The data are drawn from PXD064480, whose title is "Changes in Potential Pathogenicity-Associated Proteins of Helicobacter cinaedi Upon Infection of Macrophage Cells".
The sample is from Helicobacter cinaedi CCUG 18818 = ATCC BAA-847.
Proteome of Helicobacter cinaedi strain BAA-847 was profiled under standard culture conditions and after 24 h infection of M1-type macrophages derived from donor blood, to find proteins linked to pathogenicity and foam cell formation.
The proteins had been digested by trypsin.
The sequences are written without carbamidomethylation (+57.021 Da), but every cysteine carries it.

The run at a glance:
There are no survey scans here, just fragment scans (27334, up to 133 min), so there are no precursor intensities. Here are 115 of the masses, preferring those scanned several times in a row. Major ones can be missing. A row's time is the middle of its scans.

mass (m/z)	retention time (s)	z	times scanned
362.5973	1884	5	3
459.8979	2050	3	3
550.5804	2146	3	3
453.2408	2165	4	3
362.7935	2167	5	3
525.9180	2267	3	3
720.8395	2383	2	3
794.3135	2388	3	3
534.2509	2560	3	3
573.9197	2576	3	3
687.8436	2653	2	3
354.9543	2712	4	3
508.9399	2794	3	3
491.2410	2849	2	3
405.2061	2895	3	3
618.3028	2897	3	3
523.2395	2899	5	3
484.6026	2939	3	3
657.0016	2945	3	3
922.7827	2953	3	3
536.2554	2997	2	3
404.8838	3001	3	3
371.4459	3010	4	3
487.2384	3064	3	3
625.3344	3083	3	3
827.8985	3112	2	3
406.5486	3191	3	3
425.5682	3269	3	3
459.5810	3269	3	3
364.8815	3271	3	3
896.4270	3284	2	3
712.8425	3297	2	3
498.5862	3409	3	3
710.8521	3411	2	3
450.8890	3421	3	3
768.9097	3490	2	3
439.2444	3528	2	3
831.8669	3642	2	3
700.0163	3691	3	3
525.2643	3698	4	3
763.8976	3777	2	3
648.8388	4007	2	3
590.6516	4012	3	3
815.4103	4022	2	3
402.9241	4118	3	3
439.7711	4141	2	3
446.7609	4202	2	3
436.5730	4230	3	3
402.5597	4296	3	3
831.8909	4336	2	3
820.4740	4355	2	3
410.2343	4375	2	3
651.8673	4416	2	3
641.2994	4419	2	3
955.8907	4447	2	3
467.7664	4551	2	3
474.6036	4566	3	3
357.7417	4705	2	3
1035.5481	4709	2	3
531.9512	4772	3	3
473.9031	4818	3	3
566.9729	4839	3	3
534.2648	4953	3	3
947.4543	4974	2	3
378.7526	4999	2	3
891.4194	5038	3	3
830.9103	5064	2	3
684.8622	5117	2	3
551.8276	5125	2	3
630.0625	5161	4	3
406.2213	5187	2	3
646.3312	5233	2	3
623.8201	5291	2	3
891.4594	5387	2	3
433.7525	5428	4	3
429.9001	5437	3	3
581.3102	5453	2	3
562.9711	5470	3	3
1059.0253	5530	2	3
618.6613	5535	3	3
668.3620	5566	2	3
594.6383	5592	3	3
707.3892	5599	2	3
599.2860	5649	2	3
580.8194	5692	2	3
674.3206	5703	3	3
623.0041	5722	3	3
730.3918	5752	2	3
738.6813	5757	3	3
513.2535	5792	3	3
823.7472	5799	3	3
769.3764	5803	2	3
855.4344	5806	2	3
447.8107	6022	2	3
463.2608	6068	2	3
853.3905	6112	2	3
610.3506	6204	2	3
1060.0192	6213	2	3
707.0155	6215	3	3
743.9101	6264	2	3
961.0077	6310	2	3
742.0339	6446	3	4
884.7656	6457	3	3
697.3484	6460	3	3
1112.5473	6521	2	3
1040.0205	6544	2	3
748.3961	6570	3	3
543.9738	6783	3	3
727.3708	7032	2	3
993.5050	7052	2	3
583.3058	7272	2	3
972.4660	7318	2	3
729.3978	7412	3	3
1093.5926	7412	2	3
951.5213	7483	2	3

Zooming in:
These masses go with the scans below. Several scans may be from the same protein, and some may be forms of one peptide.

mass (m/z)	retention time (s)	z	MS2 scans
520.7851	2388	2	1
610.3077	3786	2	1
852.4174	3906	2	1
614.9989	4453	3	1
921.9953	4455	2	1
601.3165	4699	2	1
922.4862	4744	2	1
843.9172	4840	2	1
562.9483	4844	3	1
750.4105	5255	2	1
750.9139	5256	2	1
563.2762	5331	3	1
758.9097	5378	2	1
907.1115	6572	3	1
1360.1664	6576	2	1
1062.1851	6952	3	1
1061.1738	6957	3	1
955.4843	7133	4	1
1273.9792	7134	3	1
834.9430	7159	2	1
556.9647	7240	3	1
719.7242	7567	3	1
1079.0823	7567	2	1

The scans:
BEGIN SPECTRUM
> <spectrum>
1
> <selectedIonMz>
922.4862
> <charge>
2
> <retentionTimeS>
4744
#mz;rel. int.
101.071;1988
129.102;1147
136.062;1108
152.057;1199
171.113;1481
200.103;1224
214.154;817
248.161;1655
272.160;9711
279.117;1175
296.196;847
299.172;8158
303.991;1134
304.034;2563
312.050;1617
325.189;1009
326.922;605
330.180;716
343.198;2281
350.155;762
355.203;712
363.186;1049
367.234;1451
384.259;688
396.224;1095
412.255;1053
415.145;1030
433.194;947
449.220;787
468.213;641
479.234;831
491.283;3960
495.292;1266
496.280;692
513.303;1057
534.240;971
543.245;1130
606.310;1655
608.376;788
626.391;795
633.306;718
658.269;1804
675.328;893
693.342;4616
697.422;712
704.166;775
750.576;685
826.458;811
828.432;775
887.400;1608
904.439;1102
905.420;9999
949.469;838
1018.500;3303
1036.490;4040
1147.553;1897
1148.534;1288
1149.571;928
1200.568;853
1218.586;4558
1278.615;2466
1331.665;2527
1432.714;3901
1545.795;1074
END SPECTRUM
Sequences that fit: {"VAQITLAELPDSN(deam)KDTK": "very strong, 99%"}
Ions assigned: 905.420 -> y8, 299.172 -> b3, 693.342 -> y6, 1218.586 -> y11, 491.283 -> y4, 1432.714 -> y13, 1018.500 -> y9, 1331.665 -> y12, 343.198 -> int. QIT, 101.071 -> immonium Q, 1147.553 -> y10, 658.269 -> int. PDSN(deam)KD, 248.161 -> y2, 606.310 -> y5, 887.400 -> y8-H2O, 171.113 -> b2, 495.292 -> b5-H2O, 200.103 -> int. AQ, 129.102 -> y1-H2O, 1545.795 -> y14, 513.303 -> b5, 412.255 -> b4, 363.186 -> y3, 415.145 -> int. PDSN(deam), 325.189 -> int. QIT-H2O, 675.328 -> y6-H2O, 1200.568 -> y11-H2O, 826.458 -> b8, 626.391 -> b6, 608.376 -> b6-H2O, 828.432 -> y15-H2O++, 697.422 -> b7, 496.280 -> b5-NH3, 384.259 -> a4

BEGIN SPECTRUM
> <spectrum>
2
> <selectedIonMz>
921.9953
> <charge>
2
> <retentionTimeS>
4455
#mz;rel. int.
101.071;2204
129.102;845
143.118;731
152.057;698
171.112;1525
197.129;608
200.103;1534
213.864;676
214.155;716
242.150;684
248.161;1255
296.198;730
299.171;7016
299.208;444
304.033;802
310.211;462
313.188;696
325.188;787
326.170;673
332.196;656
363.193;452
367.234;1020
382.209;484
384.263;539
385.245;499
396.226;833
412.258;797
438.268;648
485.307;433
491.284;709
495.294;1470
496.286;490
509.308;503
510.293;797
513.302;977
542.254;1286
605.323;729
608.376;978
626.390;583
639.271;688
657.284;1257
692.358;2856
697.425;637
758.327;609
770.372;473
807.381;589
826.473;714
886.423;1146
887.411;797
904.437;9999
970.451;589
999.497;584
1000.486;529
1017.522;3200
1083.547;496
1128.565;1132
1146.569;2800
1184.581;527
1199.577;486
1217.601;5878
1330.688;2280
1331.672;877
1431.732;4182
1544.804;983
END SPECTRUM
Against scan 1, this peptide measures about 0.98 Da lighter. Shared peaks include scan 1's b4, b5, b6, b7, b8, y2, y3 and y4. Moved by the same mass: that scan's y5 to 605.323, y6 to 692.358, y8 to 904.437, y9 to 1017.522, y10 to 1146.569.
Sequences that fit: {"VAQITLAELPDSNKDTK": "very strong, 99%"}
Ions assigned: 904.437 -> y8, 299.171 -> b3, 1217.601 -> y11, 1431.732 -> y13, 1017.522 -> y9, 692.358 -> y6, 1146.569 -> y10, 1330.688 -> y12, 101.071 -> immonium Q, 200.103 -> int. AQ, 171.112 -> b2, 495.294 -> b5-H2O, 542.254 -> int. PDSNK, 657.284 -> int. PDSNKD, 248.161 -> y2, 886.423 -> y8-H2O, 1128.565 -> y10-H2O, 1544.804 -> y14, 608.376 -> b6-H2O, 513.302 -> b5, 129.102 -> y1-H2O, 412.258 -> b4, 887.411 -> y8-NH3, 143.118 -> a2, 605.323 -> y5, 214.155 -> int. QI-CO, 826.473 -> b8, 491.284 -> y4, 313.188 -> int. AQI, 242.150 -> int. QI, 326.170 -> int. LPD, 697.425 -> b7, 807.381 -> y7, 999.497 -> y9-H2O, 626.390 -> b6, 384.263 -> a4, 1000.486 -> y9-NH3, 1199.577 -> y11-H2O, 363.193 -> y3, 485.307 -> a5

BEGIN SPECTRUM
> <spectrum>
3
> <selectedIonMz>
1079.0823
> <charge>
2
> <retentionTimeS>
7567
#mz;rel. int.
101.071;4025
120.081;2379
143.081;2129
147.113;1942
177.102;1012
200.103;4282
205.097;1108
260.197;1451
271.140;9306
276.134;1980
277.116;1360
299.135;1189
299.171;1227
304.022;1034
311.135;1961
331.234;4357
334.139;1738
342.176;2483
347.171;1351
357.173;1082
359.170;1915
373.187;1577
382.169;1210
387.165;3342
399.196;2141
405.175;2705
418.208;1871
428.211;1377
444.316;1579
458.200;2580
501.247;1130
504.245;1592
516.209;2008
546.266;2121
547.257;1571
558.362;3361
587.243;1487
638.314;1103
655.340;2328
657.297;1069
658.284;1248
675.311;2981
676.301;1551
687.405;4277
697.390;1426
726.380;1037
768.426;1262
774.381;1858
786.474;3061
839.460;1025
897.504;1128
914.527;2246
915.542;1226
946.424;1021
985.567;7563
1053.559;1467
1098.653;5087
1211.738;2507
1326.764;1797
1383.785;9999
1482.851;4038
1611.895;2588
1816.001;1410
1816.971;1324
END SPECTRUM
Sequences that fit: {"AAQAGFEVGDIIAQVENIAIK": "very strong, 99%"}
Ions assigned: 1383.785 -> y13, 271.140 -> b3, 985.567 -> y9, 1098.653 -> y10, 331.234 -> y3, 200.103 -> int. AQ, 687.405 -> y6, 1482.851 -> y14, 101.071 -> immonium Q, 558.362 -> y5, 786.474 -> y7, 675.311 -> b7, 405.175 -> int. AGFE, 1611.895 -> y15, 1211.738 -> y11, 342.176 -> b4, 120.081 -> immonium F, 914.527 -> y8, 399.196 -> b5, 143.081 -> b2, 546.266 -> b6, 276.134 -> int. AGF, 147.113 -> y1, 774.381 -> b8, 1326.764 -> y12, 334.139 -> int. GFE, 444.316 -> y4, 260.197 -> y2, 1816.001 -> y17, 428.211 -> int. AQVE, 277.116 -> int. FE, 658.284 -> b7-NH3, 299.171 -> int. AQV, 382.169 -> b5-NH3, 897.504 -> y8-NH3, 205.097 -> int. GF, 657.297 -> b7-H2O, 946.424 -> b10, 177.102 -> int. GF-CO

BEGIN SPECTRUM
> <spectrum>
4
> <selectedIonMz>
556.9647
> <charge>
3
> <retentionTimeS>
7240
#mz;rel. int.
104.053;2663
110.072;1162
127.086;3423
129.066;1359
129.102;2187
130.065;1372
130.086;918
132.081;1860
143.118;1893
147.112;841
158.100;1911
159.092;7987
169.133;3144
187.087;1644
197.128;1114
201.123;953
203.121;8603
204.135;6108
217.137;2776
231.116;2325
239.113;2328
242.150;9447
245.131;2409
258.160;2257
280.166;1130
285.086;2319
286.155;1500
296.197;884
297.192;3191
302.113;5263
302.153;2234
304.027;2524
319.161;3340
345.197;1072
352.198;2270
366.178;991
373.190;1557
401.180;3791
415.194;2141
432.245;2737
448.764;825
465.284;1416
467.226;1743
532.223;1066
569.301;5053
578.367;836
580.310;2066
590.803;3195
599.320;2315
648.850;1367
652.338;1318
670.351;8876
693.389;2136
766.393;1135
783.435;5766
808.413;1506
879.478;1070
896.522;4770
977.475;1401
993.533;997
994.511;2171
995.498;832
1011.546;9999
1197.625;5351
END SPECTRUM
Sequences that fit: {"AGLMVWDLITHIN(deam)GK": "very strong, 99%"}
Ions assigned: 1011.546 -> y9, 242.150 -> b3, 670.351 -> y6, 203.121 -> int. MV-CO, 159.092 -> immonium W, 204.135 -> y2, 783.435 -> y7, 1197.625 -> y10, 302.113 -> int. WD, 569.301 -> y5, 896.522 -> y8, 401.180 -> int. VWD, 319.161 -> y3, 590.803 -> y10-NH3++, 217.137 -> int. LM-CO, 432.245 -> y4, 104.053 -> immonium M, 245.131 -> int. LM, 239.113 -> int. TH, 231.116 -> int. MV, 599.320 -> y10++, 352.198 -> int. ITH, 258.160 -> int. VW-CO, 302.153 -> int. GLM, 129.102 -> y1-H2O, 994.511 -> y9-NH3, 467.226 -> int. THIN(deam), 373.190 -> b4, 286.155 -> int. VW, 465.284 -> int. LITH, 648.850 -> y11++, 129.066 -> b2, 652.338 -> y6-H2O, 110.072 -> immonium H, 345.197 -> a4, 532.223 -> int. MVWD, 993.533 -> y9-H2O, 366.178 -> int. HIN(deam), 130.086 -> y1-NH3, 147.112 -> y1, 448.764 -> y8++

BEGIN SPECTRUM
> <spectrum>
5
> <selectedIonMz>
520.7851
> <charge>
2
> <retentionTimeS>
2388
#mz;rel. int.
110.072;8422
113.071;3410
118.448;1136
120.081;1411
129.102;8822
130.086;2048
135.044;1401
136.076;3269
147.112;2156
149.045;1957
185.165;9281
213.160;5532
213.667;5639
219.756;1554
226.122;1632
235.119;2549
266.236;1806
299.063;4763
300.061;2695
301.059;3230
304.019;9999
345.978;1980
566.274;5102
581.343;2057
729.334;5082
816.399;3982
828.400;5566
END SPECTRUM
Sequences that fit: {"VLVYSSSGTK": "strong, 90%"}
Ions assigned: 185.165 -> a2, 129.102 -> y1-H2O, 828.400 -> y8, 213.160 -> b2, 566.274 -> y6, 729.334 -> y7, 136.076 -> immonium Y, 147.112 -> y1, 130.086 -> y1-NH3

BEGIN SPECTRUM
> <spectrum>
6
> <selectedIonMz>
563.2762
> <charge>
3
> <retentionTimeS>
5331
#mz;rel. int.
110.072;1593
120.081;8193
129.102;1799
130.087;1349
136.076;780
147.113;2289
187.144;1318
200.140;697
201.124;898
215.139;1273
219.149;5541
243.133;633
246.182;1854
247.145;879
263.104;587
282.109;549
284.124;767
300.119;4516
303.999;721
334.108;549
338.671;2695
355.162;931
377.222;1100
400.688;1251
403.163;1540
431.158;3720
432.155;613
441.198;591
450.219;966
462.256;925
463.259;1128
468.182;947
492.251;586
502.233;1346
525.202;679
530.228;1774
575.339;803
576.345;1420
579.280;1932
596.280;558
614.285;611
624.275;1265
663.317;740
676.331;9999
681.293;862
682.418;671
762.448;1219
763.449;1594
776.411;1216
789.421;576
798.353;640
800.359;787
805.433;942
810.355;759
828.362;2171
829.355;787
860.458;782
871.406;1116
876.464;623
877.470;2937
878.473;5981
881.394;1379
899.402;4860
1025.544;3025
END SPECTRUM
Sequences that fit: {"TGGN(deam)HGVGFAIPSDMVK": "strong, 90%"}
Ions assigned: 676.331 -> y6, 120.081 -> immonium F, 899.402 -> b10, 300.119 -> int. PSD, 431.158 -> int. PSDM, 338.671 -> y6++, 147.113 -> y1, 828.362 -> b9, 579.280 -> y5, 246.182 -> y2, 129.102 -> y1-H2O, 530.228 -> int. PSDMV, 110.072 -> immonium H, 881.394 -> b10-H2O, 130.087 -> y1-NH3, 624.275 -> b7, 871.406 -> a10, 377.222 -> y3, 468.182 -> b5, 681.293 -> b8, 860.458 -> y8, 810.355 -> b9-H2O, 525.202 -> b6, 441.198 -> b10-H2O++, 263.104 -> b6++, 492.251 -> y4, 789.421 -> y7, 596.280 -> a7, 282.109 -> int. PSD-H2O, 334.108 -> int. SDM

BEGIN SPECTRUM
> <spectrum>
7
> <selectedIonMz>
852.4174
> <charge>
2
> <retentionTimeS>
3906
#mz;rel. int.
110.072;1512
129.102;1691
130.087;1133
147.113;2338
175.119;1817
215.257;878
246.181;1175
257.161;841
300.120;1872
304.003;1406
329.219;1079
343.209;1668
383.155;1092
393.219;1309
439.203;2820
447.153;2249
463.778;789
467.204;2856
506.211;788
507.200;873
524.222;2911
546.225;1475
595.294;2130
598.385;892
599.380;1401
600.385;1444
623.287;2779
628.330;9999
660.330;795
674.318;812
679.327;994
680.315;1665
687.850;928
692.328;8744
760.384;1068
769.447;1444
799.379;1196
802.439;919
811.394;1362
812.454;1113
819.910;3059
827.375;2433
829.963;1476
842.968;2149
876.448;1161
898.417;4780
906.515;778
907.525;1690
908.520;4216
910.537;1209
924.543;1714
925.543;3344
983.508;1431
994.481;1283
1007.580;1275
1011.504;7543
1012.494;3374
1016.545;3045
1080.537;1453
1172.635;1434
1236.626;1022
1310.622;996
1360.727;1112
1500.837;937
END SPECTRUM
Sequences that fit: {"TGGNHGVGFAIPSDM(ox)VK selected as M+1": "very strong, 99%"}
Ions assigned: 628.330 -> y6-CH4SO, 692.328 -> y6, 1011.504 -> b11, 898.417 -> b10, 819.910 -> precursor-CH4SO++, 1016.545 -> y10-CH4SO, 524.222 -> b6, 467.204 -> b5, 439.203 -> a5, 623.287 -> b7, 827.375 -> b9, 147.113 -> y1, 447.153 -> int. PSDM(ox), 595.294 -> a7, 300.120 -> int. PSD, 129.102 -> y1-H2O, 680.315 -> b8, 110.072 -> immonium H, 546.225 -> int. PSDM(ox)V, 1080.537 -> y10, 1172.635 -> y12-CH4SO, 983.508 -> a11, 393.219 -> y3, 994.481 -> b11-NH3, 799.379 -> a9, 246.181 -> y2, 876.448 -> y8, 130.087 -> y1-NH3, 812.454 -> y8-CH4SO, 329.219 -> y3-CH4SO, 1236.626 -> y12, 1310.622 -> b14, 507.200 -> b6-NH3, 674.318 -> y6-H2O, 506.211 -> b6-H2O

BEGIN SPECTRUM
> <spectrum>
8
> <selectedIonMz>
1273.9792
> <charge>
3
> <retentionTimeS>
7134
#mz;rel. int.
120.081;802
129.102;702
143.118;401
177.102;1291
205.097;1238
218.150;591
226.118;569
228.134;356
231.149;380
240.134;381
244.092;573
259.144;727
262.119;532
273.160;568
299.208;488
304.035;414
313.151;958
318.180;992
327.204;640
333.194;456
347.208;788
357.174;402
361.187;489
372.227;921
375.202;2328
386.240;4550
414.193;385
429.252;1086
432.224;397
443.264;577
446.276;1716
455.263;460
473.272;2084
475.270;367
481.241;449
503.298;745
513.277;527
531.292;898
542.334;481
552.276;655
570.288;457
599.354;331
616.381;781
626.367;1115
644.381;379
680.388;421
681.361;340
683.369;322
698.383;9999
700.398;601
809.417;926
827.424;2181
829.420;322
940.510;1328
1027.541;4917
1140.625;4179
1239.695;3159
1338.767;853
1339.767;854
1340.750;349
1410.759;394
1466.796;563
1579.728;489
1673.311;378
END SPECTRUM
Sequences that fit: {"GFLGVGIQDINEDLKESYGDNSGAVVISLEPQSPAAK selected as M+2": "moderate, 80%"}
Ions assigned: 698.383 -> y7, 1027.541 -> y10, 386.240 -> y4, 1140.625 -> y11, 1239.695 -> y12, 375.202 -> b4, 827.424 -> y8, 473.272 -> y5, 940.510 -> y9, 177.102 -> a2, 205.097 -> b2, 626.367 -> b7-H2O, 318.180 -> b3, 313.151 -> int. PQS, 809.417 -> y8-H2O, 531.292 -> b6, 1339.767 -> y13 13C, 1338.767 -> y13, 120.081 -> immonium F, 347.208 -> a4, 616.381 -> a7, 503.298 -> a6, 129.102 -> y1-H2O, 552.276 -> int. PQSPAA, 327.204 -> int. LGVG, 218.150 -> y2, 244.092 -> int. QD, 226.118 -> int. PQ, 513.277 -> b6-H2O, 455.263 -> y5-H2O, 481.241 -> int. PQSPA, 357.174 -> int. IQD, 240.134 -> int. PAA, 644.381 -> b7, 228.134 -> y5-H2O++, 681.361 -> y7-NH3

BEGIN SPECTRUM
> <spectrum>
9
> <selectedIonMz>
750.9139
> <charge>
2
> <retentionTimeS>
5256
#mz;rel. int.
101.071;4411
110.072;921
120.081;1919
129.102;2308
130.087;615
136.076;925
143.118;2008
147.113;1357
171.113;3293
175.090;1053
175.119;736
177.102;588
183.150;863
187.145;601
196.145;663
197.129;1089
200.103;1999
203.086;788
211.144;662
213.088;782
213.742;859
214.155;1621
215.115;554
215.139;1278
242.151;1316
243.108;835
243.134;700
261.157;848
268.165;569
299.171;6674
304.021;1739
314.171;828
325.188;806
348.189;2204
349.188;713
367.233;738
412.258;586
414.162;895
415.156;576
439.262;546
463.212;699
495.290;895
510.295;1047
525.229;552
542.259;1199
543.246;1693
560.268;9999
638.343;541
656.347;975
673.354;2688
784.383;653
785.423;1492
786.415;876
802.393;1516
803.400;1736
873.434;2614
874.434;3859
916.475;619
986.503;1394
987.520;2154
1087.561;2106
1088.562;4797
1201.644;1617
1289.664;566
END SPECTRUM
Sequences that fit: {"VAQITLAELPDSNK selected as M+2": "very strong, 99%"}
Ions assigned: 560.268 -> y5, 299.171 -> b3, 1088.562 -> y10 13C, 101.071 -> immonium Q, 874.434 -> y8 13C, 171.113 -> b2, 673.354 -> y6, 873.434 -> y8, 129.102 -> y1-H2O, 348.189 -> y3, 1087.561 -> y10, 143.118 -> a2, 200.103 -> int. AQ, 803.400 -> y7 13C, 543.246 -> y5-NH3, 214.155 -> int. QI-CO, 802.393 -> y7, 986.503 -> y9, 147.113 -> y1, 242.151 -> int. QI, 215.139 -> int. IT, 542.259 -> y5-H2O, 197.129 -> int. IT-H2O, 656.347 -> y12-NH3++, 414.162 -> int. PDSN, 495.290 -> b5-H2O, 183.150 -> int. LP-CO, 261.157 -> y2, 314.171 -> int. LAE, 213.088 -> int. PD, 243.134 -> int. EL, 463.212 -> y4, 211.144 -> int. LP, 784.383 -> y7-H2O, 130.087 -> y1-NH3, 187.145 -> int. IT-CO, 412.258 -> b4

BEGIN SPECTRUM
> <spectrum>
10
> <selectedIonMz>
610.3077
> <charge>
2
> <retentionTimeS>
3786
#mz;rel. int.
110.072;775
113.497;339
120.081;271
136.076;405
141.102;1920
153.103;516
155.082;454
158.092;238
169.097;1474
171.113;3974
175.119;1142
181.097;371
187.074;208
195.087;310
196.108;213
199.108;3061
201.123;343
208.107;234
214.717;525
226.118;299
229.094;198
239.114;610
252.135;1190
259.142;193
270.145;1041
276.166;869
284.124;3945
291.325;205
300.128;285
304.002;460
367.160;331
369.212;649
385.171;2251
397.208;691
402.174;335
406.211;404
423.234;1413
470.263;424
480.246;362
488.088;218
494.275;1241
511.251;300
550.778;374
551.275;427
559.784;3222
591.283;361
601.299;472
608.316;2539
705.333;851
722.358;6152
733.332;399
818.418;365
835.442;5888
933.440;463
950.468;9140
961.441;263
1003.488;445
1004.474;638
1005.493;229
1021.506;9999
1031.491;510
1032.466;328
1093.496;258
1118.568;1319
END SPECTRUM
Sequences that fit: {"TPADLNNAFTR": "very strong, 99%"}
Ions assigned: 1021.506 -> y9, 950.468 -> y8, 722.358 -> y6, 835.442 -> y7, 171.113 -> a2, 284.124 -> int. PAD, 559.784 -> y10++, 199.108 -> b2, 608.316 -> y5, 385.171 -> b4, 141.102 -> int. PA-CO, 169.097 -> int. PA, 423.234 -> y3, 1118.568 -> y10, 494.275 -> y4, 252.135 -> b3-H2O, 175.119 -> y1, 270.145 -> b3, 276.166 -> y2, 705.333 -> y6-NH3, 397.208 -> int. PADL, 1004.474 -> y9-NH3, 601.299 -> precursor-H2O++, 933.440 -> y8-NH3, 1003.488 -> y9-H2O, 551.275 -> y10-NH3++, 406.211 -> y3-NH3, 550.778 -> y10-H2O++, 181.097 -> b2-H2O, 818.418 -> y7-NH3, 480.246 -> b5-H2O, 591.283 -> y5-NH3, 367.160 -> b4-H2O, 511.251 -> int. PADLN, 300.128 -> int. NNA, 120.081 -> immonium F, 158.092 -> y1-NH3, 229.094 -> int. NN, 259.142 -> y2-NH3

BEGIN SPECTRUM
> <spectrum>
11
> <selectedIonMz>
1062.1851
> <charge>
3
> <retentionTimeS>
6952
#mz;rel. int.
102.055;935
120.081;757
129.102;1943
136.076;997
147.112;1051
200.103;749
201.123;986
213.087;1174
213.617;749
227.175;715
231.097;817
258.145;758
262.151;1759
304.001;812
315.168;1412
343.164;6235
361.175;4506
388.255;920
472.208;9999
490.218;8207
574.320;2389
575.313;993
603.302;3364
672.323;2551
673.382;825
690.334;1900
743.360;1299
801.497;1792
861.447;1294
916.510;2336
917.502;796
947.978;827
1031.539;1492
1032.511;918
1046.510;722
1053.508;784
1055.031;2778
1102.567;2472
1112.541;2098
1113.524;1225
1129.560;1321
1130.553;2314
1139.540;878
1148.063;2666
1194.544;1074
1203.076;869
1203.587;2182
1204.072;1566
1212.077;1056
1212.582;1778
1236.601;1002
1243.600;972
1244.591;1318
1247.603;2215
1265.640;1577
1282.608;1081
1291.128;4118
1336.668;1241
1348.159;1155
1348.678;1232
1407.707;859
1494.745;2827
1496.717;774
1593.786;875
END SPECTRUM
Sequences that fit: {"LFTELSAQADSQGDKVSAAYADDKVGELQK": "strong, 90%"}
Ions assigned: 1291.128 -> y25++, 1494.745 -> y14, 1055.031 -> y20++, 1148.063 -> y22++, 1102.567 -> y10, 574.320 -> y5, 916.510 -> y8, 1247.603 -> y24++, 1203.587 -> y23-NH3++, 1112.541 -> y21++, 129.102 -> y1-H2O, 801.497 -> y7, 1212.582 -> y23++ 13C, 1265.640 -> y11, 1031.539 -> y9, 861.447 -> y16++, 1336.668 -> y12, 1282.608 -> y25-NH3++, 1212.077 -> y23++, 147.112 -> y1, 136.076 -> immonium Y, 102.055 -> immonium E, 388.255 -> y3, 1139.540 -> y22-NH3++, 1593.786 -> y15, 1203.076 -> y23-H2O++, 1407.707 -> y13, 673.382 -> y6, 258.145 -> y2-NH3, 120.081 -> immonium F, 1046.510 -> y20-NH3++

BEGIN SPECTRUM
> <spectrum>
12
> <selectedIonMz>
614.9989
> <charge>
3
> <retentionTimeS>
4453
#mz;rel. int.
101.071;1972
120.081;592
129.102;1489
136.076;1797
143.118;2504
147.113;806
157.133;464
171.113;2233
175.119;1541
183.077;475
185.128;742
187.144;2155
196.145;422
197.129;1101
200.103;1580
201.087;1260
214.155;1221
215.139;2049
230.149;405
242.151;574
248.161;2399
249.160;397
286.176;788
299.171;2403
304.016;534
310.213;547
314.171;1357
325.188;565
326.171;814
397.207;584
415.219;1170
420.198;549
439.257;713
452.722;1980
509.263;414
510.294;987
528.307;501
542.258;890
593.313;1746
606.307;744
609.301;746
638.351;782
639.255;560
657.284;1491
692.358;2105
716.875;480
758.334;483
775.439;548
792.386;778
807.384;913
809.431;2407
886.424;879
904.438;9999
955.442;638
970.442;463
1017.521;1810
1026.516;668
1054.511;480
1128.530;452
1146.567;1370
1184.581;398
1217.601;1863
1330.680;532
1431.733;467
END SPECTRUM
The same neutral mass as scan 2, in a different charge state and at about the same time. Shared peaks include scan 2's y6, y7, y8, y9, y10, y11, y12 and y13.
Sequences that fit: {"VAQITLAELPDSNKDTK": "very strong, 99%"}
Ions assigned: 904.438 -> y8, 143.118 -> a2, 299.171 -> b3, 248.161 -> y2, 171.113 -> b2, 187.144 -> int. IT-CO, 692.358 -> y6, 215.139 -> int. IT, 452.722 -> y8++, 101.071 -> immonium Q, 1217.601 -> y11, 1017.521 -> y9, 200.103 -> int. AQ, 657.284 -> int. PDSNKD, 129.102 -> y1-H2O, 1146.567 -> y10, 314.171 -> int. LAE, 201.087 -> int. AE, 214.155 -> int. QI-CO, 415.219 -> int. TLAE, 197.129 -> int. IT-H2O, 807.384 -> y7, 542.258 -> int. PDSNK, 886.424 -> y8-H2O, 326.171 -> int. LPD, 147.113 -> y1, 286.176 -> int. TLA, 609.301 -> y11++, 185.128 -> int. LA, 242.151 -> int. QI, 1330.680 -> y12, 183.077 -> int. AE-H2O, 1431.733 -> y13, 157.133 -> int. LA-CO, 509.263 -> y9++, 230.149 -> y2-H2O

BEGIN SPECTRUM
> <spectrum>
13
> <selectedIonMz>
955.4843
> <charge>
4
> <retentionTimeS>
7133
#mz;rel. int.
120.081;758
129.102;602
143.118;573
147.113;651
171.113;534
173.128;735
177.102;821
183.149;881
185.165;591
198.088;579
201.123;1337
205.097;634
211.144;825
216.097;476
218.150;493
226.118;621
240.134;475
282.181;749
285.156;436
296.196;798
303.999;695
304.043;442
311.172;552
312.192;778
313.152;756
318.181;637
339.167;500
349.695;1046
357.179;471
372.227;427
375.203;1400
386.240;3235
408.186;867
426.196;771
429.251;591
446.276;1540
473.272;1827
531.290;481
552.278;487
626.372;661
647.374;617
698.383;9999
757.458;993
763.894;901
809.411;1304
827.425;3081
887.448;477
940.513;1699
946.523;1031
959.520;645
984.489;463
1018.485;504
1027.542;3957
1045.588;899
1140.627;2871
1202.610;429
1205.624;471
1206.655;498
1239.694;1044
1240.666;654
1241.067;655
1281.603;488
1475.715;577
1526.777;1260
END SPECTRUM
Sequences that fit: {"GFLGVGIQDINEDLKESYGDNSGAVVISLEPQSPAAK selected as M+1": "moderate, 75%", "GFLGVGIQDINEDLKESYGDN(deam)SGAVVISLEPQSPAAK": "very weak, 5%", "GFLGVGIQDIN(deam)EDLKESYGDNSGAVVISLEPQSPAAK": "very weak, 5%"}
Ions assigned (top candidate): 698.383 -> y7, 1027.542 -> y10, 386.240 -> y4, 827.425 -> y8, 1140.627 -> y11, 473.272 -> y5, 940.513 -> y9, 375.203 -> b4, 201.123 -> y2-NH3, 809.411 -> y8-H2O, 349.695 -> y7++, 1239.694 -> y12, 177.102 -> a2, 120.081 -> immonium F, 313.152 -> int. PQS, 626.372 -> b7-H2O, 147.113 -> y1, 318.181 -> b3, 205.097 -> b2, 226.118 -> int. PQ, 129.102 -> y1-H2O, 198.088 -> int. QS-H2O, 143.118 -> int. LG-CO, 171.113 -> int. LG, 218.150 -> y2, 1281.603 -> b25-NH3++, 552.278 -> int. PQSPAA, 531.290 -> b6, 216.097 -> int. QS, 240.134 -> int. PAA, 357.179 -> int. IQD

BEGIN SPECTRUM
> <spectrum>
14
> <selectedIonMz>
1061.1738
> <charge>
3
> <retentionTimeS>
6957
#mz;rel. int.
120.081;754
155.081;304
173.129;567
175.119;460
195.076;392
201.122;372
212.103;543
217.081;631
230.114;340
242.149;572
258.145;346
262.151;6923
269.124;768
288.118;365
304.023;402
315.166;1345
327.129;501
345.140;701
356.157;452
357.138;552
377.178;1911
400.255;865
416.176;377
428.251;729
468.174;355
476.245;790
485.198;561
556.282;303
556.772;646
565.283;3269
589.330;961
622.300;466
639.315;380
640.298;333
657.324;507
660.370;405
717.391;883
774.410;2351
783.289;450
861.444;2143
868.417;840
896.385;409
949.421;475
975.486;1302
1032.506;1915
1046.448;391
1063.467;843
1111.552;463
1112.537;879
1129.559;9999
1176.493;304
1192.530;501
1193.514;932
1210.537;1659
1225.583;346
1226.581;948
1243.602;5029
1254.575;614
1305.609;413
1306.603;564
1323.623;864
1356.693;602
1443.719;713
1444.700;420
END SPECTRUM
Sequences that fit: {"SGIGINDYENFIQTDASINPGNSGGALVDSR": "very strong, 99%"}
Ions assigned: 1129.559 -> y12, 262.151 -> y2, 1243.602 -> y13, 565.283 -> y12++, 774.410 -> y8, 861.444 -> y9, 1032.506 -> y11, 377.178 -> y3, 1210.537 -> b11, 315.166 -> b4, 975.486 -> y10, 589.330 -> y5, 1226.581 -> y13-NH3, 1193.514 -> b11-NH3, 717.391 -> y7, 1112.537 -> y12-NH3, 400.255 -> a5, 1323.623 -> b12, 1063.467 -> b10, 476.245 -> y4, 269.124 -> int. NPG, 120.081 -> immonium F, 428.251 -> b5, 1443.719 -> y15, 345.140 -> int. QTD, 556.772 -> y12-NH3++, 217.081 -> int. TD, 1254.575 -> y24-NH3++, 1356.693 -> y14, 242.149 -> int. IQ, 173.129 -> int. SI-CO, 1306.603 -> b12-NH3, 212.103 -> int. NP, 657.324 -> b7, 327.129 -> int. QTD-H2O, 1192.530 -> b11-H2O, 949.421 -> b9, 622.300 -> y13++, 1111.552 -> y12-H2O, 175.119 -> y1, 356.157 -> int. PGNS, 1305.609 -> b12-H2O, 660.370 -> y6, 1046.448 -> b10-NH3, 639.315 -> b7-H2O, 416.176 -> int. QTDA, 201.122 -> int. SI, 288.118 -> int. TDA, 258.145 -> b3, 1225.583 -> y13-H2O, 230.114 -> y4-NH3++, 640.298 -> b7-NH3, 155.081 -> int. PG, 556.282 -> y12-H2O++

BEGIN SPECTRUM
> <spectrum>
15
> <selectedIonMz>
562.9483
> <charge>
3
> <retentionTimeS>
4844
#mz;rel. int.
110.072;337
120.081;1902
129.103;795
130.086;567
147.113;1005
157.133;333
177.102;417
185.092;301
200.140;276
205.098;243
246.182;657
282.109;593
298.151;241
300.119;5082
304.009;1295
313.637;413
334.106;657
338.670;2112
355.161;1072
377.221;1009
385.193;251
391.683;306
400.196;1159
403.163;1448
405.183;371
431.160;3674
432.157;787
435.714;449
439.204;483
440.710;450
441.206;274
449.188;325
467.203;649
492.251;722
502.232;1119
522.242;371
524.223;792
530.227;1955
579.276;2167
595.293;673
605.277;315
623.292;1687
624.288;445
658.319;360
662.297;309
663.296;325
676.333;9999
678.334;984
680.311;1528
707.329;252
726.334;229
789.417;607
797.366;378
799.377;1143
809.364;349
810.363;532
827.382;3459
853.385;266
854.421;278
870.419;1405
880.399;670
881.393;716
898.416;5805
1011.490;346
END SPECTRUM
Compared with scan 6, this peptide measures about 0.98 Da lighter. Shared peaks include that scan's y1, y2, y3, y4, y5, y6, y6++ and y7. Moved by the same mass: that scan's b5 to 467.203, b6 to 524.223, b7 to 623.292, b8 to 680.311, b9 to 827.382.
Sequences that fit: {"TGGNHGVGFAIPSDMVK": "very strong, 99%"}
Ions assigned: 676.333 -> y6, 898.416 -> b10, 300.119 -> int. PSD, 431.160 -> int. PSDM, 827.382 -> b9, 579.276 -> y5, 338.670 -> y6++, 530.227 -> int. PSDMV, 120.081 -> immonium F, 623.292 -> b7, 680.311 -> b8, 870.419 -> a10, 377.221 -> y3, 147.113 -> y1, 129.103 -> y1-H2O, 524.223 -> b6, 492.251 -> y4, 881.393 -> b10-NH3, 595.293 -> a7, 880.399 -> b10-H2O, 246.182 -> y2, 334.106 -> int. SDM, 467.203 -> b5, 789.417 -> y7, 282.109 -> int. PSD-H2O, 130.086 -> y1-NH3, 810.363 -> b9-NH3, 439.204 -> a5, 440.710 -> b10-H2O++, 177.102 -> int. GF-CO, 405.183 -> b9-H2O++, 658.319 -> y6-H2O, 809.364 -> b9-H2O, 1011.490 -> b11, 110.072 -> immonium H, 449.188 -> b5-H2O, 605.277 -> b7-H2O, 662.297 -> b8-H2O, 185.092 -> int. PS, 205.098 -> int. GF

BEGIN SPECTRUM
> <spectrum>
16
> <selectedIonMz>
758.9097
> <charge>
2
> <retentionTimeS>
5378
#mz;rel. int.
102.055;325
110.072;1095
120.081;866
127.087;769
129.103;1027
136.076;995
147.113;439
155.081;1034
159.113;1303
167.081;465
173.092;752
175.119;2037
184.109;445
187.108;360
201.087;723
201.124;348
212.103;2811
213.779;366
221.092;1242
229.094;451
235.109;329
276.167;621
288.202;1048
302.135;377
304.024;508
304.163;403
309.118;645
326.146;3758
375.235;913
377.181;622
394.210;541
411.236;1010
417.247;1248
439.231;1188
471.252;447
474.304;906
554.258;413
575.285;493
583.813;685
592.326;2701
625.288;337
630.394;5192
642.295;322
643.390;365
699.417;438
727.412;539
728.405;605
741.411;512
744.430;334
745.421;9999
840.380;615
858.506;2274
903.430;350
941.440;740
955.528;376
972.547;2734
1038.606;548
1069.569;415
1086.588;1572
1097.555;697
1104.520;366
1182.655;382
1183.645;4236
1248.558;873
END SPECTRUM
Sequences that fit: {"YGIPNNIN(deam)GVVVTR": "very strong, 99%"}
Ions assigned: 745.421 -> y7, 630.394 -> y6, 1183.645 -> y11, 326.146 -> int. PNN, 212.103 -> int. PN, 972.547 -> y9, 592.326 -> y11++, 858.506 -> y8, 175.119 -> y1, 1086.588 -> y10, 221.092 -> b2, 439.231 -> int. IPNN, 136.076 -> immonium Y, 375.235 -> y3, 474.304 -> y4, 583.813 -> y11-NH3++, 276.167 -> y2, 727.412 -> y7-H2O, 229.094 -> int. NN, 184.109 -> int. PN-CO, 1069.569 -> y10-NH3, 554.258 -> int. PNNIN(deam), 955.528 -> y9-NH3, 201.124 -> int. VT, 642.295 -> b6-NH3

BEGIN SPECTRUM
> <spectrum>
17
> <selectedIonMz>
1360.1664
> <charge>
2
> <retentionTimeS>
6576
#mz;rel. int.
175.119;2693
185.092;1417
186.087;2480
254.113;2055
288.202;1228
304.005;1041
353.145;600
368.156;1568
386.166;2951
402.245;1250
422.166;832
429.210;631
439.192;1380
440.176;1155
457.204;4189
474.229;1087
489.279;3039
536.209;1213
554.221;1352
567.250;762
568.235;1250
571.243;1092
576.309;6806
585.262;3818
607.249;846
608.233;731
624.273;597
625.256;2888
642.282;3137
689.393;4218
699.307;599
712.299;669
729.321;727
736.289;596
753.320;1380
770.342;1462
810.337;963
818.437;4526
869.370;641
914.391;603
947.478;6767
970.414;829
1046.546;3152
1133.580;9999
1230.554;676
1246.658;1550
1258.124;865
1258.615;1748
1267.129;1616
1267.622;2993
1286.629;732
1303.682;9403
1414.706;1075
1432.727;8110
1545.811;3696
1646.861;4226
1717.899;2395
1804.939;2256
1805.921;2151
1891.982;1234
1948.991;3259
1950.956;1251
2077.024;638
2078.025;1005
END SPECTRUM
Sequences that fit: {"ANPSSNAQGSSATIEGLSVEELSSNIR selected as M+1": "very strong, 99%"}
Ions assigned: 1133.580 -> y10, 1303.682 -> y12, 1432.727 -> y13, 576.309 -> y5, 947.478 -> y8, 818.437 -> y7, 1646.861 -> y15, 689.393 -> y6, 457.204 -> b5, 585.262 -> int. PSSNAQ, 1545.811 -> y14, 1948.991 -> y19, 1046.546 -> y9, 642.282 -> b7, 489.279 -> y4, 1267.622 -> y25++ 13C, 386.166 -> int. NPSS, 625.256 -> b7-NH3, 175.119 -> y1, 186.087 -> b2, 1717.899 -> y16, 1804.939 -> y17, 1258.615 -> y25-NH3++, 1267.129 -> y25++, 1246.658 -> y11, 770.342 -> b8, 185.092 -> int. PS, 439.192 -> b5-H2O, 753.320 -> b8-NH3, 554.221 -> b6-NH3, 402.245 -> y3, 288.202 -> y2, 440.176 -> b5-NH3, 571.243 -> b6, 1414.706 -> y13-H2O, 2078.025 -> y20 13C, 810.337 -> b9-NH3, 1258.124 -> y25-H2O++, 2077.024 -> y20, 429.210 -> a5, 914.391 -> b10, 353.145 -> b4-NH3, 624.273 -> b7-H2O

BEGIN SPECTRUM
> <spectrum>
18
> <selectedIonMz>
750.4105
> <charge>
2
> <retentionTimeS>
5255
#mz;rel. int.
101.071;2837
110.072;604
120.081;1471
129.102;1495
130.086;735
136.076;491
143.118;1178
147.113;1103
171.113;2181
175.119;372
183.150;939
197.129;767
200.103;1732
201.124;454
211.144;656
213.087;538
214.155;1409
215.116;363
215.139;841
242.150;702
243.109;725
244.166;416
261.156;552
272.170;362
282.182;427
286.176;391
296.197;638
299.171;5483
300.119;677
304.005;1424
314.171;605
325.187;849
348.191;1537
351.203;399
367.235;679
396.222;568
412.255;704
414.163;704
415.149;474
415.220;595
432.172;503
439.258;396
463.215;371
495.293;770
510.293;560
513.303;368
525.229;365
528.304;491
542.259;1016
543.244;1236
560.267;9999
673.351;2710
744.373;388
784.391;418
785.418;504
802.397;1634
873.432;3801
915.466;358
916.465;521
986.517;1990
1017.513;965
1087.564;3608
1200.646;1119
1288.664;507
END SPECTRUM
Sequences that fit: {"VAQITLAELPDSNK selected as M+1": "very strong, 99%"}
Ions assigned: 560.267 -> y5, 299.171 -> b3, 873.432 -> y8, 1087.564 -> y10, 101.071 -> immonium Q, 673.351 -> y6, 171.113 -> b2, 986.517 -> y9, 200.103 -> int. AQ, 802.397 -> y7, 348.191 -> y3, 129.102 -> y1-H2O, 214.155 -> int. QI-CO, 543.244 -> y5-NH3, 143.118 -> a2, 1200.646 -> y11, 147.113 -> y1, 542.259 -> y5-H2O, 183.150 -> int. LP-CO, 215.139 -> int. IT, 495.293 -> b5-H2O, 197.129 -> int. IT-H2O, 130.086 -> y1-NH3, 412.255 -> b4, 414.163 -> int. PDSN, 242.150 -> int. QI, 300.119 -> int. PDS, 211.144 -> int. LP, 314.171 -> int. LAE, 415.220 -> int. TLAE, 261.156 -> y2, 213.087 -> int. PD, 784.391 -> y7-H2O, 286.176 -> int. TLA, 463.215 -> y4, 513.303 -> b5

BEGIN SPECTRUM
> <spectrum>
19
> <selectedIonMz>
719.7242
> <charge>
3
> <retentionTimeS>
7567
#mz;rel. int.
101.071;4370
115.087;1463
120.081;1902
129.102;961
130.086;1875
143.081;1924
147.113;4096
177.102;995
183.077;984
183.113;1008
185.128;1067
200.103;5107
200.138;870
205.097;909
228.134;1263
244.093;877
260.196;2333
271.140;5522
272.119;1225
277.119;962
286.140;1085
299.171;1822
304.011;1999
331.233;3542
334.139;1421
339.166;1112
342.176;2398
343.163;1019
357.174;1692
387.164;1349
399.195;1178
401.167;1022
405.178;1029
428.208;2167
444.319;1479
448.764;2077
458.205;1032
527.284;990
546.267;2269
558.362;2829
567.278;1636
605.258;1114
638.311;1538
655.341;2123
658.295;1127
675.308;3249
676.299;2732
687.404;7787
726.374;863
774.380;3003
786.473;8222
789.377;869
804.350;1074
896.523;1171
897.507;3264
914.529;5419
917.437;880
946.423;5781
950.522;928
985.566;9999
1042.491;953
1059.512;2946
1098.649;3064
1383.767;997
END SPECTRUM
The same neutral mass as scan 3, in a different charge state and at about the same time. The peaks in common include that scan's y4, y5, y6, y7, y8, y9, y10 and y13.
Sequences that fit: {"AAQAGFEVGDIIAQVENIAIK": "very strong, 99%"}
Ions assigned: 985.566 -> y9, 786.473 -> y7, 687.404 -> y6, 946.423 -> b10, 271.140 -> b3, 914.529 -> y8, 200.103 -> int. AQ, 101.071 -> immonium Q, 147.113 -> y1, 331.233 -> y3, 897.507 -> y8-NH3, 675.308 -> b7, 1098.649 -> y10, 774.380 -> b8, 1059.512 -> b11, 558.362 -> y5, 342.176 -> b4, 260.196 -> y2, 546.267 -> b6, 448.764 -> y8-H2O++, 143.081 -> b2, 120.081 -> immonium F, 130.086 -> y1-NH3, 299.171 -> int. AQV, 357.174 -> int. QVE, 444.319 -> y4, 115.087 -> a2, 334.139 -> int. GFE, 228.134 -> int. QV, 399.195 -> b5, 896.523 -> y8-H2O, 339.166 -> int. QVE-H2O, 286.140 -> int. EVG, 185.128 -> int. IA, 405.178 -> int. AGFE, 401.167 -> int. EVGD, 343.163 -> int. VEN, 1383.767 -> y13, 177.102 -> int. GF-CO, 277.119 -> int. FE, 129.102 -> y1-H2O, 1042.491 -> b11-NH3, 205.097 -> int. GF, 244.093 -> int. EN, 200.138 -> int. QV-CO

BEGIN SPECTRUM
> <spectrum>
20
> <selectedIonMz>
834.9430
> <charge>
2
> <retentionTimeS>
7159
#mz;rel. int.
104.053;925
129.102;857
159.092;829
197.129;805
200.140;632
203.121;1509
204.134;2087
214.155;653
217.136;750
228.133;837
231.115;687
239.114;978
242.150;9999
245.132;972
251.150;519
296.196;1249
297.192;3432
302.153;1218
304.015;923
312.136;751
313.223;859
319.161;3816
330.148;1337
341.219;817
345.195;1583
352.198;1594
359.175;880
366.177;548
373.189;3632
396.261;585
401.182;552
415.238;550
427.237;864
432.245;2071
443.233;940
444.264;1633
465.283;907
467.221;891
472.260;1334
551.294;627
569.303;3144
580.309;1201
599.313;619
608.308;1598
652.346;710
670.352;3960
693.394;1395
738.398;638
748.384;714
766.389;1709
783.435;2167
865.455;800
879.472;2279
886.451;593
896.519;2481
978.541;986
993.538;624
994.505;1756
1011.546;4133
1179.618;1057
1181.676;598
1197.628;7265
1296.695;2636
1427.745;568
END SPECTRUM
The same neutral mass as scan 4, at another charge. The peaks in common include that scan's y4, y5, y6, y7, y8, y9, y10 and y10++.
Sequences that fit: {"AGLMVWDLITHIN(deam)GK": "very strong, 99%"}
Ions assigned: 242.150 -> b3, 1197.628 -> y10, 1011.546 -> y9, 670.352 -> y6, 319.161 -> y3, 373.189 -> b4, 569.303 -> y5, 1296.695 -> y11, 896.519 -> y8, 783.435 -> y7, 204.134 -> y2, 432.245 -> y4, 444.264 -> a5, 352.198 -> int. ITH, 345.195 -> a4, 203.121 -> int. MV-CO, 472.260 -> b5, 302.153 -> int. GLM, 1179.618 -> y10-H2O, 239.114 -> int. TH, 245.132 -> int. LM, 104.053 -> immonium M, 465.283 -> int. LITH, 467.221 -> int. THIN(deam), 129.102 -> y1-H2O, 159.092 -> immonium W, 217.136 -> int. LM-CO, 652.346 -> y6-H2O, 231.115 -> int. MV, 214.155 -> a3, 993.538 -> y9-H2O, 599.313 -> y10++, 886.451 -> b8, 1427.745 -> y12, 401.182 -> int. VWD, 366.177 -> int. HIN(deam), 251.150 -> int. HI

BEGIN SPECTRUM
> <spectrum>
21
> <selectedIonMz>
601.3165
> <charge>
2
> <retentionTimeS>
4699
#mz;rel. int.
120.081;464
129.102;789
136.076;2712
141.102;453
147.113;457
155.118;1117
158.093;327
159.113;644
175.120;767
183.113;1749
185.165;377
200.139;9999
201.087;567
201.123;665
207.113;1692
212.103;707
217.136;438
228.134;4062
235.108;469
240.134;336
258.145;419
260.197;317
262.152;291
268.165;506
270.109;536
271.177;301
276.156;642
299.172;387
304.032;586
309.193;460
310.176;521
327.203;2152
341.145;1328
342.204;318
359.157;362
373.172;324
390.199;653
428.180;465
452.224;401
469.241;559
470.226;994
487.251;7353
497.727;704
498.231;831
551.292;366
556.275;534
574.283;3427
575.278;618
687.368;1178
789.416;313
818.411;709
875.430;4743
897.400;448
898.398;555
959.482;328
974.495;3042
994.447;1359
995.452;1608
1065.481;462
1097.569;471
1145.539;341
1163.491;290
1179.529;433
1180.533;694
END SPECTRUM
Sequences that fit: {"NLVGMLSPNEK": "very strong, 99%"}
Ions assigned: 200.139 -> a2, 487.251 -> y4, 875.430 -> y8, 228.134 -> b2, 574.283 -> y5, 974.495 -> y9, 327.203 -> b3, 183.113 -> int. LS-H2O, 341.145 -> int. PNE, 687.368 -> y6, 470.226 -> y4-NH3, 129.102 -> y1-H2O, 818.411 -> y7, 212.103 -> int. PN, 201.123 -> int. LS, 390.199 -> y3, 276.156 -> y2, 469.241 -> y4-H2O, 556.275 -> y5-H2O, 310.176 -> b3-NH3, 428.180 -> int. SPNE, 309.193 -> b3-H2O, 147.113 -> y1, 258.145 -> y2-H2O, 373.172 -> y3-NH3

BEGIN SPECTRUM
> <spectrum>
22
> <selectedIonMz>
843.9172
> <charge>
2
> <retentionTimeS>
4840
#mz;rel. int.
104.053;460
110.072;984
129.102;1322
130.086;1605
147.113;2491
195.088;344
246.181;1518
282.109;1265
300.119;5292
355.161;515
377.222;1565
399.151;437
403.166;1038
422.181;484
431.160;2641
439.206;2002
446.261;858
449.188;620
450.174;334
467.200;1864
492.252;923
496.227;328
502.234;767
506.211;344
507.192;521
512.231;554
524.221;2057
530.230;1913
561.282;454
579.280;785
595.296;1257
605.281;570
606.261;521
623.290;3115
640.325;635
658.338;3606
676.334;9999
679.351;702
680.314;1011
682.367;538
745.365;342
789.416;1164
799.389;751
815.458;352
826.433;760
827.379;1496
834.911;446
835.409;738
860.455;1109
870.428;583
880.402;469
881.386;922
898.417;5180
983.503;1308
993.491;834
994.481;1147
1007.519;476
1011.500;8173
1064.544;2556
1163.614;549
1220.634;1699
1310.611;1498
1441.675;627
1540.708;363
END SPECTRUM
The same neutral mass as scan 15, in a different charge state and at about the same time. Recurring here: scan 15's b11, y1, y2, y3, y4, y5, y6 and y7.
Sequences that fit: {"TGGNHGVGFAIPSDMVK": "very strong, 99%"}
Ions assigned: 676.334 -> y6, 1011.500 -> b11, 300.119 -> int. PSD, 898.417 -> b10, 623.290 -> b7, 431.160 -> int. PSDM, 1064.544 -> y10, 147.113 -> y1, 524.221 -> b6, 439.206 -> a5, 530.230 -> int. PSDMV, 467.200 -> b5, 1220.634 -> y12, 130.086 -> y1-NH3, 377.222 -> y3, 246.181 -> y2, 1310.611 -> b14, 827.379 -> b9, 129.102 -> y1-H2O, 983.503 -> a11, 282.109 -> int. PSD-H2O, 595.296 -> a7, 789.416 -> y7, 994.481 -> b11-NH3, 860.455 -> y8, 680.314 -> b8, 110.072 -> immonium H, 492.252 -> y4, 881.386 -> b10-NH3, 993.491 -> b11-H2O, 579.280 -> y5, 799.389 -> a9, 835.409 -> precursor-NH3++, 679.351 -> y13++, 449.188 -> b5-H2O, 605.281 -> b7-H2O, 1163.614 -> y11, 606.261 -> b7-NH3, 507.192 -> b6-NH3, 1007.519 -> y9, 880.402 -> b10-H2O, 104.053 -> immonium M, 834.911 -> precursor-H2O++, 1540.708 -> b16, 195.088 -> int. HG, 506.211 -> b6-H2O, 450.174 -> b5-NH3, 496.227 -> a6

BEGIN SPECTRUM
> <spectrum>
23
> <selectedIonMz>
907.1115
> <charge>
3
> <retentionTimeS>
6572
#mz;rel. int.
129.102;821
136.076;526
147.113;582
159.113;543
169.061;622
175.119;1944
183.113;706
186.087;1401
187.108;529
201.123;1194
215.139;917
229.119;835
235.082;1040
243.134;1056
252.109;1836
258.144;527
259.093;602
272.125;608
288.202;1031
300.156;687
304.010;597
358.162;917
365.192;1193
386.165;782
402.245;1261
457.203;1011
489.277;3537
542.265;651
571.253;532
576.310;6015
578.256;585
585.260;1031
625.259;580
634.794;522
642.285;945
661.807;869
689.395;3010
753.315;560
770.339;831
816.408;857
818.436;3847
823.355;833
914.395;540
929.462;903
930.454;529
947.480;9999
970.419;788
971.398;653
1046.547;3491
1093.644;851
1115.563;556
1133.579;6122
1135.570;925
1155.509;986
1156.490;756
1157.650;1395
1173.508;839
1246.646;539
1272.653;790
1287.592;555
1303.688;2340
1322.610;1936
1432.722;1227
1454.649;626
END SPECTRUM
Sequences that fit: {"ANPSSNAQGSSATIEGLSVEELSSNIR selected as M+1": "very strong, 99%"}
Ions assigned: 947.480 -> y8, 1133.579 -> y10, 576.310 -> y5, 818.436 -> y7, 489.277 -> y4, 1046.547 -> y9, 689.395 -> y6, 1303.688 -> y12, 175.119 -> y1, 186.087 -> b2, 402.245 -> y3, 1432.722 -> y13, 201.123 -> int. LS, 243.134 -> int. IE, 585.260 -> int. PSSNAQ, 288.202 -> y2, 457.203 -> b5, 1155.509 -> b13-H2O, 642.285 -> b7, 215.139 -> int. TI, 358.162 -> int. VEE, 929.462 -> y8-H2O, 1173.508 -> b13, 229.119 -> int. VE, 770.339 -> b8, 386.165 -> int. NPSS, 1156.490 -> b13-NH3, 183.113 -> int. LS-H2O, 300.156 -> int. IEG, 1454.649 -> b16-H2O, 169.061 -> b2-NH3, 272.125 -> int. PSS, 259.093 -> int. EE, 625.259 -> b7-NH3, 753.315 -> b8-NH3, 1115.563 -> y10-H2O, 159.113 -> int. SV-CO, 914.395 -> b10, 571.253 -> b6, 187.108 -> int. SV, 930.454 -> y8-NH3, 258.144 -> int. GLS

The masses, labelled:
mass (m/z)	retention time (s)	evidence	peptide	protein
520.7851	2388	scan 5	VLVYSSSGTK	htrA
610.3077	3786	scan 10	TPADLNNAFTR	htrA
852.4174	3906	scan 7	TGGNHGVGFAIPSDM(ox)VK selected as M+1	htrA
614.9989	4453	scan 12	VAQITLAELPDSNKDTK	htrA
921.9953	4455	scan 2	VAQITLAELPDSNKDTK	htrA
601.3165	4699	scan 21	NLVGMLSPNEK	htrA
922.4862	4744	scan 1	VAQITLAELPDSN(deam)KDTK	htrA
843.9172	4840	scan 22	TGGNHGVGFAIPSDMVK	htrA
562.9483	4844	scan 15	TGGNHGVGFAIPSDMVK	htrA
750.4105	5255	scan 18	VAQITLAELPDSNK selected as M+1	htrA
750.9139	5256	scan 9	VAQITLAELPDSNK selected as M+2	htrA
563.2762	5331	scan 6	TGGN(deam)HGVGFAIPSDMVK	htrA
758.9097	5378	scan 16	YGIPNNIN(deam)GVVVTR	htrA
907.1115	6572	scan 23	ANPSSNAQGSSATIEGLSVEELSSNIR selected as M+1	htrA
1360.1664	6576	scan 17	ANPSSNAQGSSATIEGLSVEELSSNIR selected as M+1	htrA
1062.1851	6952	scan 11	LFTELSAQADSQGDKVSAAYADDKVGELQK	napA
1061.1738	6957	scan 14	SGIGINDYENFIQTDASINPGNSGGALVDSR	htrA
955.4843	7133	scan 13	GFLGVGIQDINEDLKESYGDNSGAVVISLEPQSPAAK selected as M+1 (modification uncertain)	htrA
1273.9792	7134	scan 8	GFLGVGIQDINEDLKESYGDNSGAVVISLEPQSPAAK selected as M+2 (uncertain)	htrA, if the peptide is right
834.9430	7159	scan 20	AGLMVWDLITHIN(deam)GK	htrA
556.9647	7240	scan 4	AGLMVWDLITHIN(deam)GK	htrA
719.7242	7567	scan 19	AAQAGFEVGDIIAQVENIAIK	htrA
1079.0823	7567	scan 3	AAQAGFEVGDIIAQVENIAIK	htrA

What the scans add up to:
- Scans 1, 2, 3, 4, 5, 6, 7, 9, 10, 12, 13, 14, 15, 16, 17, 18, 19, 20, 21, 22 and 23: 12 peptides of Serine protease Do (htrA, A0AAI8QHA8). These scans cover residues 203-233, 247-263, 278-329, 339-349, 362-405, 408-421, 428-459 and 467-476 of its 481 residues. Scan 8 may belong here too.